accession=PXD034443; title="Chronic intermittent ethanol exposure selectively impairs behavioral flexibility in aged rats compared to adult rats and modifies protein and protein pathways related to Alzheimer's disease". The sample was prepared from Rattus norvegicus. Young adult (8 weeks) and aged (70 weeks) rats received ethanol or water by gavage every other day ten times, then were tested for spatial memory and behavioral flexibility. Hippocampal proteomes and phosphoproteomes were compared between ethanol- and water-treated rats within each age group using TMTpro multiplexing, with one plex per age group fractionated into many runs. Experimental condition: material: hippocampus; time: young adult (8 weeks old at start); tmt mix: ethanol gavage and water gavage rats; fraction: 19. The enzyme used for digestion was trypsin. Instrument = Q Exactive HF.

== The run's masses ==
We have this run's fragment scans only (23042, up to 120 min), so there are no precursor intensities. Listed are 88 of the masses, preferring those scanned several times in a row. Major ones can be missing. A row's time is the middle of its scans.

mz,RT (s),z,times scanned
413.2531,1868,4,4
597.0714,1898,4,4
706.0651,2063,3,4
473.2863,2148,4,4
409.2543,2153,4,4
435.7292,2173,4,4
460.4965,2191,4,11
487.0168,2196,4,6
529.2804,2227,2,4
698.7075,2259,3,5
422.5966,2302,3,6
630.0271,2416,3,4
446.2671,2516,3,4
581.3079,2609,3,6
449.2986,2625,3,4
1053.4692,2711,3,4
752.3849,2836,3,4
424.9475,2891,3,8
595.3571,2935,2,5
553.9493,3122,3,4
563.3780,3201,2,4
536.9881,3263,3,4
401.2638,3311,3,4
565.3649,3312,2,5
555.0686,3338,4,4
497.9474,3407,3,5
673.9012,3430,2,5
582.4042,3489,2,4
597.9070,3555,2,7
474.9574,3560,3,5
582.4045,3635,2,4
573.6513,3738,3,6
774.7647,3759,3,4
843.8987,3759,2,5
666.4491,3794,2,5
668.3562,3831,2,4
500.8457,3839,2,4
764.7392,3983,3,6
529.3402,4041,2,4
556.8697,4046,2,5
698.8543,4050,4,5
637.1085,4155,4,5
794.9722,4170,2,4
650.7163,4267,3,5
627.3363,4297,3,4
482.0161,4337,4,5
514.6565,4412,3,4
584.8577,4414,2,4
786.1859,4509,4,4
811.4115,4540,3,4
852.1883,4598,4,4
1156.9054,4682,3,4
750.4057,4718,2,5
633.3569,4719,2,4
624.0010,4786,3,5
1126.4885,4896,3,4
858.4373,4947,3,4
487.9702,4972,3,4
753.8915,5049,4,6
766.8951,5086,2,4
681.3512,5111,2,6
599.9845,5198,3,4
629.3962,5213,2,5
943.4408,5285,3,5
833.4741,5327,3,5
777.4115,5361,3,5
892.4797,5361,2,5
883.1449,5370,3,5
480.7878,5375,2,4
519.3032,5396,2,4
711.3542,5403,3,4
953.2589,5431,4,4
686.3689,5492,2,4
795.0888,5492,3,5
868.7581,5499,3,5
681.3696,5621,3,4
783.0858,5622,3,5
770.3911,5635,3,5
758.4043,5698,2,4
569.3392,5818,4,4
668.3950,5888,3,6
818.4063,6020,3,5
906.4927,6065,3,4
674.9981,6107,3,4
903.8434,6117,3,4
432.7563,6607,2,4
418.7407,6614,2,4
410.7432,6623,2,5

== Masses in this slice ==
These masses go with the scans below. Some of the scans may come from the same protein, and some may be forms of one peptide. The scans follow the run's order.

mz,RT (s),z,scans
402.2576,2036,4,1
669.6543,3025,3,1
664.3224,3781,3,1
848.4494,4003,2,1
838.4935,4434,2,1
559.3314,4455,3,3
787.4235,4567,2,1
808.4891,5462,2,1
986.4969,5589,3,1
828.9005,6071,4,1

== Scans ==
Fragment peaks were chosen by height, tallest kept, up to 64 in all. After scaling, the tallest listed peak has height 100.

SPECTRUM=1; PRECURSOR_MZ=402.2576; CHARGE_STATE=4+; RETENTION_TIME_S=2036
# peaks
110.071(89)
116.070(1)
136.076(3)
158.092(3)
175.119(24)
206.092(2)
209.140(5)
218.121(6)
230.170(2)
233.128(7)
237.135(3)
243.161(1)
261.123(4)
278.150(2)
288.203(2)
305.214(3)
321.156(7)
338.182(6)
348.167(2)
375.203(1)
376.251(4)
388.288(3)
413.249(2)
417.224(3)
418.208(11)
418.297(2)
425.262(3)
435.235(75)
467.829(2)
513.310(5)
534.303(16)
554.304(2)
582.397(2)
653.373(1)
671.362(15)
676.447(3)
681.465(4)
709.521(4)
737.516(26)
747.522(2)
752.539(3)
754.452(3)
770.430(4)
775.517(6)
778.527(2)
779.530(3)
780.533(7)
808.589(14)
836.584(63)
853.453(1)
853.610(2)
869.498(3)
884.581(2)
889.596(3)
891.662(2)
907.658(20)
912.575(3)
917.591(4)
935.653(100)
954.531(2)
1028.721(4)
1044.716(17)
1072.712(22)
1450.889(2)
Identified fragments: 110.071 immonium H, 136.076 immonium Y, 158.092 y1-NH3, 175.119 y1, 209.140 int VH-CO, 218.121 y3²⁺, 233.128 int PY-CO, 237.135 int VH, 261.123 int PY, 305.214 whole tag, 321.156 y2-NH3, 338.182 y2, 417.224 y3-H2O, 418.208 y3-NH3, 435.235 y3, 534.303 y4, 671.362 y5, 709.521 a1, 737.516 b1, 770.430 y6, 808.589 a2, 836.584 b2, 869.498 y7, 907.658 a3, 935.653 b3, 1044.716 a4, 1072.712 b4
Sequences that fit:
- [TMTpro]-K[TMTpro]VVHVPYR 99%

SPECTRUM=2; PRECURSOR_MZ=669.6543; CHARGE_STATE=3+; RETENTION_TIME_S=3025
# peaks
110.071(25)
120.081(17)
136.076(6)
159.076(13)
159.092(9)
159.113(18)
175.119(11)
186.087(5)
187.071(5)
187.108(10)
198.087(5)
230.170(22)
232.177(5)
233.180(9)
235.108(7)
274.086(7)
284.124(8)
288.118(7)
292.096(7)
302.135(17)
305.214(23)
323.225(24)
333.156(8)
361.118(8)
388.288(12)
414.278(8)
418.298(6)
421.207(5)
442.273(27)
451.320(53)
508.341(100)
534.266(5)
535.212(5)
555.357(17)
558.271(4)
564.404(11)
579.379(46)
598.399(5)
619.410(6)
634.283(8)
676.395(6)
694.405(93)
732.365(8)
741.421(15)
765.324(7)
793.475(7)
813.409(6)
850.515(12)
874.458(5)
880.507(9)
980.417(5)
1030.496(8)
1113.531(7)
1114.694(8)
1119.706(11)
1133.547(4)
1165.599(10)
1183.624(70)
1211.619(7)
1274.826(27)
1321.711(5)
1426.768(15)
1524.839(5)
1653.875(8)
Identified fragments: 120.081 immonium F, 159.076 int AS, 159.113 a2, 186.087 int GQ, 187.071 int DA, 187.108 b2, 274.086 int SGM[Oxidation]-H2O, 284.124 b3-H2O, 292.096 int SGM[Oxidation], 302.135 b3, 305.214 whole tag, 333.156 int FGQ, 451.320 y1, 508.341 y2, 534.266 y8-NH3²⁺, 579.379 y3, 634.283 b6, 676.395 y4-H2O, 694.405 y4, 765.324 b7, 793.475 y5, 880.507 y6, 980.417 b10
Sequences that fit:
- VSDFGQMASGM[Oxidation]SVDAGK[TMTpro] 98%

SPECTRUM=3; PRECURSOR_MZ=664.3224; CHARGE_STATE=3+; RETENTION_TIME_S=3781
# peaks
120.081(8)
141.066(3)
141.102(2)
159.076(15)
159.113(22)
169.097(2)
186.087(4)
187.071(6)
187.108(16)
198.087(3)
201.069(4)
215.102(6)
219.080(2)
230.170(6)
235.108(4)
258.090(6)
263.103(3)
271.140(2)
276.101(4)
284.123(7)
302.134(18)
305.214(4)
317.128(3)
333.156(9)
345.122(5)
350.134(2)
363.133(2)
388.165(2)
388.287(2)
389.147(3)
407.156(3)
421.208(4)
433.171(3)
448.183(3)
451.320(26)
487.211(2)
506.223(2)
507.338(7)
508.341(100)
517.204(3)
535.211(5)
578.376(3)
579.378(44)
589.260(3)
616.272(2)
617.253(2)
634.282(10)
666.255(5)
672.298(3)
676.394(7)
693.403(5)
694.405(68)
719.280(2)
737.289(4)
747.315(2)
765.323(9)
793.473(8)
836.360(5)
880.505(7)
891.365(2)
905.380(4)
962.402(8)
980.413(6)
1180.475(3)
Against scan 2, the neutral mass is about 16.00 Da lighter. Recurring here: that scan's b7, b10, y1, y2, y3, y4, y5 and y6.
Identified fragments: 120.081 immonium F, 141.066 int AS-H2O, 159.076 int AS, 159.113 a2, 169.097 b2-H2O, 186.087 int GQ, 187.071 int DA, 187.108 b2, 201.069 int MS-H2O, 215.102 int VD, 219.080 int MS, 235.108 int DF-CO, 258.090 int SGM-H2O, 263.103 int DF, 276.101 int SGM, 284.123 b3-H2O, 302.134 b3, 305.214 whole tag, 317.128 int GQM, 333.156 int FGQ, 350.134 int SDF, 363.133 int SGMS, 388.165 int GQMA, 407.156 int SDFG, 448.183 int DFGQ, 451.320 y1, 506.223 b5, 508.341 y2, 579.378 y3, 616.272 b6-H2O, 617.253 b6-NH3, 634.282 b6, 676.394 y4-H2O, 694.405 y4, 747.315 b7-H2O, 765.323 b7, 793.473 y5, 836.360 b8, 880.505 y6, 905.380 b9-H2O, 962.402 b10-H2O, 980.413 b10, 1180.475 b12-H2O
Sequences that fit:
- VSDFGQMASGMSVDAGK[TMTpro] 99%

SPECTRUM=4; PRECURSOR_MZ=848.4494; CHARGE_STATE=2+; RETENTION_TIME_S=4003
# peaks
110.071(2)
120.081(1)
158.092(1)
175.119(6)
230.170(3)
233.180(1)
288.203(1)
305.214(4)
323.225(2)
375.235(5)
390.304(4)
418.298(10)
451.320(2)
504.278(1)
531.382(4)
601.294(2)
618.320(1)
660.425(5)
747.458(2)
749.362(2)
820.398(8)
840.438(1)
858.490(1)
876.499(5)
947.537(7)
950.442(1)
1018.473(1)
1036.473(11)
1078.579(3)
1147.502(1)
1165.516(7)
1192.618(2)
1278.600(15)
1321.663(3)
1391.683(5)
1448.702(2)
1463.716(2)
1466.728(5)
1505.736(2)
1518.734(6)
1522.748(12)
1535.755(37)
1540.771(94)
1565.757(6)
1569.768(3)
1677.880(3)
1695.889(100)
Identified fragments: 158.092 y1-NH3, 175.119 y1, 288.203 y2, 305.214 whole tag, 375.235 y3, 390.304 a1, 418.298 b1, 504.278 y4, 531.382 b2, 601.294 y5-NH3, 618.320 y5, 660.425 b3, 747.458 b4, 749.362 y6, 820.398 y7, 858.490 b5-H2O, 876.499 b5, 947.537 b6, 1036.473 y9, 1078.579 b7, 1147.502 y10-H2O, 1165.516 y10, 1192.618 b8, 1278.600 y11, 1321.663 b9, 1695.889 p
Sequences that fit:
- [TMTpro]-LLESEAMNESLR 99%

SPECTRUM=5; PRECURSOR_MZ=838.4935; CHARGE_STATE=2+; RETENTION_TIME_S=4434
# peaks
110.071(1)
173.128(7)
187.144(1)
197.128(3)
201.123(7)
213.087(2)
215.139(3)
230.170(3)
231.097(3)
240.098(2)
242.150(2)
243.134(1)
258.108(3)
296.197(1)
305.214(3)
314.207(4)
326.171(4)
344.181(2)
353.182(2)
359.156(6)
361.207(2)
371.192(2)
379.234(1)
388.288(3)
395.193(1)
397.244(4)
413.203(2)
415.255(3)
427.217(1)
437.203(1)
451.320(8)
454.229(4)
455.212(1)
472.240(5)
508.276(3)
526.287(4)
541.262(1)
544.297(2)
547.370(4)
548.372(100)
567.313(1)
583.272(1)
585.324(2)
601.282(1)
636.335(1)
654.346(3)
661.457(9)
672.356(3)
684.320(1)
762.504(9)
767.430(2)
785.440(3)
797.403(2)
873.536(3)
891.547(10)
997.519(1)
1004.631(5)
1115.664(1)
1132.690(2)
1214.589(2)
Identified fragments: 173.128 a2, 187.144 int LT-CO, 197.128 int LT-H2O, 201.123 b2, 213.087 int TE-H2O, 215.139 int LT, 231.097 int TE, 240.098 int EQ-H2O, 242.150 int QL, 243.134 int LE, 258.108 int EQ, 296.197 b3-H2O, 305.214 whole tag, 314.207 b3, 326.171 int LTE-H2O, 344.181 int LTE, 353.182 int EQL-H2O, 359.156 int TEQ, 371.192 int EQL, 397.244 b4-H2O, 415.255 b4, 451.320 y1, 472.240 int LTEQ, 526.287 b5-H2O, 544.297 b5, 548.372 y2, 654.346 b6-H2O, 661.457 y3, 672.356 b6, 762.504 y4, 767.430 b7-H2O, 785.440 b7, 873.536 y5-H2O, 891.547 y5, 997.519 b9-H2O, 1004.631 y6, 1115.664 y7-NH3, 1132.690 y7
Sequences that fit:
- SILTEQLETIPK[TMTpro] 99%

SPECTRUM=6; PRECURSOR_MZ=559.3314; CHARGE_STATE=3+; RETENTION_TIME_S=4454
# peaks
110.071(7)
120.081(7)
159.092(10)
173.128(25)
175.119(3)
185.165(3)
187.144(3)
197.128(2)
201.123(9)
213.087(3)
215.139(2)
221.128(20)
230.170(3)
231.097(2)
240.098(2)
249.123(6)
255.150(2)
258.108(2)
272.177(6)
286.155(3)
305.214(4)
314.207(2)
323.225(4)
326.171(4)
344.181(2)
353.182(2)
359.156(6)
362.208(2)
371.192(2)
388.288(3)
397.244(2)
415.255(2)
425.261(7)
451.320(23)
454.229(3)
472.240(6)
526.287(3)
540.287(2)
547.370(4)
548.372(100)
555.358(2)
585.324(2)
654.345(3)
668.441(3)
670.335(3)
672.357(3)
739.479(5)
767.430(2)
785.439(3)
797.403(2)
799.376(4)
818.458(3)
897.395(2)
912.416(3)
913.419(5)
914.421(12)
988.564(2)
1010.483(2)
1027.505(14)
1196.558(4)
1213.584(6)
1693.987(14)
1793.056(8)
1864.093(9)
Same neutral mass as scan 5, in a different charge state and at about the same time. Shared peaks include that scan's b2, b3, b4, b6, b7, y1 and y2.
Identified fragments: 173.128 a2, 187.144 int LT-CO, 197.128 int LT-H2O, 201.123 b2, 213.087 int TE-H2O, 215.139 int LT, 231.097 int TE, 240.098 int EQ-H2O, 258.108 int EQ, 305.214 whole tag, 314.207 b3, 326.171 int LTE-H2O, 344.181 int LTE, 353.182 int EQL-H2O, 359.156 int TEQ, 371.192 int EQL, 397.244 b4-H2O, 415.255 b4, 451.320 y1, 472.240 int LTEQ, 526.287 b5-H2O, 548.372 y2, 654.345 b6-H2O, 672.357 b6, 767.430 b7-H2O, 785.439 b7
Sequences that fit:
- SILTEQLETIPK[TMTpro] 99%

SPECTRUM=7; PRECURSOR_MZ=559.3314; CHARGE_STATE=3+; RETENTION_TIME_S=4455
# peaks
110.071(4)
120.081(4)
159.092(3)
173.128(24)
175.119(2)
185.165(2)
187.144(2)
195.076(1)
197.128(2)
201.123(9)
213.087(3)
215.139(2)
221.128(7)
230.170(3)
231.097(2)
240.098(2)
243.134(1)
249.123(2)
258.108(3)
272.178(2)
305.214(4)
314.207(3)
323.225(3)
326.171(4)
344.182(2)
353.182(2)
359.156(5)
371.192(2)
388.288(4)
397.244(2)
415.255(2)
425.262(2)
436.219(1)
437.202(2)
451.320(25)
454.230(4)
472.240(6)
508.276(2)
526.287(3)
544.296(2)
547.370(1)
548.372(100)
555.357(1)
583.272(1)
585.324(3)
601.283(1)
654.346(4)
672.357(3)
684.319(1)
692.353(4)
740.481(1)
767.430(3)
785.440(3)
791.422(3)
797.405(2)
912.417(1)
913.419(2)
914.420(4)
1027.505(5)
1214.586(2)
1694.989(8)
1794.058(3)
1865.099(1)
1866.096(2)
The same precursor as scan 6 and at about the same time. The peaks in common include scan 6's b2, b3, b4, b6, b7, y1 and y2.
Identified fragments: 173.128 a2, 187.144 int LT-CO, 197.128 int LT-H2O, 201.123 b2, 213.087 int TE-H2O, 215.139 int LT, 231.097 int TE, 240.098 int EQ-H2O, 243.134 int LE, 258.108 int EQ, 305.214 whole tag, 314.207 b3, 326.171 int LTE-H2O, 344.182 int LTE, 353.182 int EQL-H2O, 359.156 int TEQ, 371.192 int EQL, 397.244 b4-H2O, 415.255 b4, 451.320 y1, 472.240 int LTEQ, 526.287 b5-H2O, 544.296 b5, 548.372 y2, 654.346 b6-H2O, 672.357 b6, 767.430 b7-H2O, 785.440 b7
Sequences that fit:
- SILTEQLETIPK[TMTpro] 99%

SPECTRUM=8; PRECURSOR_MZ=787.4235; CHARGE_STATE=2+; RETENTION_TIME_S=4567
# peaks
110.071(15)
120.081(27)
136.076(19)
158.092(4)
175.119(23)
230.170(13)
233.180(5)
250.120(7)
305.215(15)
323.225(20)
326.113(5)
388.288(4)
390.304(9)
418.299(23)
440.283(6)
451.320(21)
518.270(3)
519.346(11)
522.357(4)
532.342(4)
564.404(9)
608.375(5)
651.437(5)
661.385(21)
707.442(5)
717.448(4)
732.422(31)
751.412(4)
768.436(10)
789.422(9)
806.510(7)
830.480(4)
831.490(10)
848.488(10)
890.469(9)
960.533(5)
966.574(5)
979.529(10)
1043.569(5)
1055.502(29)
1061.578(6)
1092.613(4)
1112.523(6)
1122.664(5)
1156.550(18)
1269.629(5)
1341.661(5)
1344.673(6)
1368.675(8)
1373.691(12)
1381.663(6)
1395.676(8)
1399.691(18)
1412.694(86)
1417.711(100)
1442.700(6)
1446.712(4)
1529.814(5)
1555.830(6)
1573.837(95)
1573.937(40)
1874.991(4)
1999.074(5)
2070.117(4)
Identified fragments: 136.076 immonium Y, 158.092 y1-NH3, 175.119 y1, 305.215 whole tag, 390.304 a1, 418.299 b1, 519.346 b2, 717.448 b4, 830.480 b5-H2O, 848.488 b5, 979.529 b6, 1055.502 y9, 1092.613 b7, 1156.550 y10, 1573.837 p
Sequences that fit:
- [TMTpro]-LTPTMMLYSGR 99%

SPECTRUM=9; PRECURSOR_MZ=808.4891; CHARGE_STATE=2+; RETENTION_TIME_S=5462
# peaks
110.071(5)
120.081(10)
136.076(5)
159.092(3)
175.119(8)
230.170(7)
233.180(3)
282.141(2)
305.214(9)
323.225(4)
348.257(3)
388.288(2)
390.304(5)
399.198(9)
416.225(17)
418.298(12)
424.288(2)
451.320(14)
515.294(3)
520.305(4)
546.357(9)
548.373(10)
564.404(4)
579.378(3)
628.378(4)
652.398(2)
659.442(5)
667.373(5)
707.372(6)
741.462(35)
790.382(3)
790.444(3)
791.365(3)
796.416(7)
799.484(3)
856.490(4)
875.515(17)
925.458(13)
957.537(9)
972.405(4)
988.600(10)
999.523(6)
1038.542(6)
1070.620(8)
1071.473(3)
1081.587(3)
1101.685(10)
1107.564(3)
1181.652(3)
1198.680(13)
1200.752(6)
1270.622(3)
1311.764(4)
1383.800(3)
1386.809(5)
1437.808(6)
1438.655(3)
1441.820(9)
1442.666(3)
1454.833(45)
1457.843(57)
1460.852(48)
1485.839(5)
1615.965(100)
Identified fragments: 175.119 y1, 305.214 whole tag, 390.304 a1, 399.198 y4-NH3, 416.225 y4, 418.298 b1, 515.294 y5, 546.357 b2, 628.378 y6, 659.442 b3, 741.462 y7, 799.484 p-H2O²⁺, 856.490 y8, 875.515 b5, 957.537 y9, 988.600 b6, 1070.620 y10, 1101.685 b7, 1181.652 y11-NH3, 1198.680 y11, 1200.752 b8, 1615.965 p
Sequences that fit:
- [TMTpro]-LQITDLLVPGSR 99%

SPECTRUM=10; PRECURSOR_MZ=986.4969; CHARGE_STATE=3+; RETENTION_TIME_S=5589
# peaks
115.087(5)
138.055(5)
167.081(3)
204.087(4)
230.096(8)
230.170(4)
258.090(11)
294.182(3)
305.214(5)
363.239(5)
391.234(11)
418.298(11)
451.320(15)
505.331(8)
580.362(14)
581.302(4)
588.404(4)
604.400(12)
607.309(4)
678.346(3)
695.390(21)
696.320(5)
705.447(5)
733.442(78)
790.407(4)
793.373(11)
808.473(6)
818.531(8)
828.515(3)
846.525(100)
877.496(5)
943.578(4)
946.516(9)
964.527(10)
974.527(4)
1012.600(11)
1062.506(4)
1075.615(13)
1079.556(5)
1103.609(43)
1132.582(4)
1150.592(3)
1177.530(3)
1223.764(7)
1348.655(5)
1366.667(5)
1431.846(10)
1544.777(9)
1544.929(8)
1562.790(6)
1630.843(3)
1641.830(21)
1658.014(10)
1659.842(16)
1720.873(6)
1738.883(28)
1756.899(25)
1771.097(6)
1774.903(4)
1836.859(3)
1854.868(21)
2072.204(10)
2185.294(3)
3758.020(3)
Identified fragments: 230.096 int PC[Carbamidomethyl]-CO, 258.090 int PC[Carbamidomethyl], 294.182 int PPV, 305.214 whole tag, 391.234 int PPPV, 418.298 b1, 451.320 y1, 505.331 b2, 580.362 y2, 604.400 b3, 607.309 int PPPVSE, 695.390 y3, 705.447 a4, 733.442 b4, 808.473 y4, 818.531 a5, 828.515 b5-H2O, 846.525 b5, 877.496 y5-H3PO4, 943.578 b6, 964.527 y6-H3PO4, 1062.506 y6, 1075.615 a7, 1079.556 y7-H3PO4, 1103.609 b7, 1150.592 y8-H3PO4, 1177.530 y7, 1366.667 y10-H3PO4, 1562.790 y12-H3PO4, 1659.842 y13-H3PO4, 1756.899 y14-H3PO4, 1836.859 y14-H2O, 1854.868 y14
Sequences that fit:
- [TMTpro]-LSVEIPC[Carbamidomethyl]PPPVSEADSS[Phospho]IDEK[TMTpro] 90%
- [TMTpro]-LSVEIPC[Carbamidomethyl]PPPVSEADS[Phospho]SIDEK[TMTpro] 10%
Positional isomers that this scan does not fully resolve.

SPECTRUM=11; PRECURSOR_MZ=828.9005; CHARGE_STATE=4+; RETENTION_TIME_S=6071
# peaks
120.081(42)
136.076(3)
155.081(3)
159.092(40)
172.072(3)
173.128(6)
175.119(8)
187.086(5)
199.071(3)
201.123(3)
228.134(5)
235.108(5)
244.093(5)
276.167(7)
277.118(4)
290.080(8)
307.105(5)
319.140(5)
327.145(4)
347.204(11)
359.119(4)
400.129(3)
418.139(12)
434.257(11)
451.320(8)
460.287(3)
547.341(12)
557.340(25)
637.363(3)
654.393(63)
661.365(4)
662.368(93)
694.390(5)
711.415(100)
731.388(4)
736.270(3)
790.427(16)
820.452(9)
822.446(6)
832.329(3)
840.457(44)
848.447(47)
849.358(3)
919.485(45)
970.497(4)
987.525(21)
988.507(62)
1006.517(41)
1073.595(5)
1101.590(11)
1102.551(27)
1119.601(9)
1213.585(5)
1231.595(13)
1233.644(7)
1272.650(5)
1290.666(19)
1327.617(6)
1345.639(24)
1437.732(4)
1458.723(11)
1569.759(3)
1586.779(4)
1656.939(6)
Identified fragments: 120.081 immonium F, 155.081 int GP, 159.092 immonium W, 172.072 int NG, 173.128 int SI-CO, 175.119 y1, 201.123 int SI, 228.134 int IN, 244.093 int NE, 276.167 y2, 277.118 int FE, 290.080 int C[Carbamidomethyl]E, 319.140 int NGF, 347.204 y3, 359.119 int NED, 400.129 int C[Carbamidomethyl]EQ-H2O, 418.139 int C[Carbamidomethyl]EQ, 434.257 b1, 460.287 y4, 547.341 b2, 557.340 y5, 637.363 y6-NH3, 654.393 y6, 662.368 b3, 694.390 y7-NH3, 711.415 y7, 820.452 a4, 822.446 y8-H2O, 840.457 y8, 848.447 b4, 919.485 b5, 970.497 y9-NH3, 987.525 y9, 988.507 b6-H2O, 1006.517 b6, 1101.590 b7-H2O, 1102.551 y10, 1119.601 b7, 1213.585 y11-H2O, 1231.595 y11, 1233.644 b8, 1272.650 b9-H2O, 1290.666 b9, 1327.617 y12-H2O, 1345.639 y12, 1437.732 b10, 1458.723 y13, 1569.759 y14-NH3, 1586.779 y14
Sequences that fit:
- [TMTpro]-ELDWASINGFC[Carbamidomethyl]EQLNEDFEGPPLATR 99%

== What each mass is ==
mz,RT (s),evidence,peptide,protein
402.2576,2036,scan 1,[TMTpro]-K[TMTpro]VVHVPYR,Kif21b
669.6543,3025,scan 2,VSDFGQMASGM[Oxidation]SVDAGK[TMTpro],Map2
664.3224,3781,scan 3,VSDFGQMASGMSVDAGK[TMTpro],Map2
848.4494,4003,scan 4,[TMTpro]-LLESEAMNESLR,Kif21b
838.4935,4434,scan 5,SILTEQLETIPK[TMTpro],Map2
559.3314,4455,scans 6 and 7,SILTEQLETIPK[TMTpro],Map2
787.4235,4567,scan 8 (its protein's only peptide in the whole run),[TMTpro]-LTPTMMLYSGR,Bckdk (rests on one peptide)
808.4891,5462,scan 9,[TMTpro]-LQITDLLVPGSR,Map2
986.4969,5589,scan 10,[TMTpro]-LSVEIPC[Carbamidomethyl]PPPVSEADSS[Phospho]IDEK[TMTpro] (site uncertain),Map2
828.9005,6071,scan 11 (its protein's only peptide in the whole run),[TMTpro]-ELDWASINGFC[Carbamidomethyl]EQLNEDFEGPPLATR,Gga1 (rests on one peptide)

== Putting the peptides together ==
- Scans 1 and 4: 2 peptides of Kinesin-like protein KIF21B (Kif21b, F1M5N7). These scans cover residues 317-324 and 493-504 of its 1634 residues.
- Scans 2, 3, 5, 6, 7, 9 and 10: 4 peptides of Microtubule-associated protein 2 (Map2, P15146). These scans cover residues 1057-1073, 1176-1196, 1262-1273 and 1404-1415 of its 1861 residues.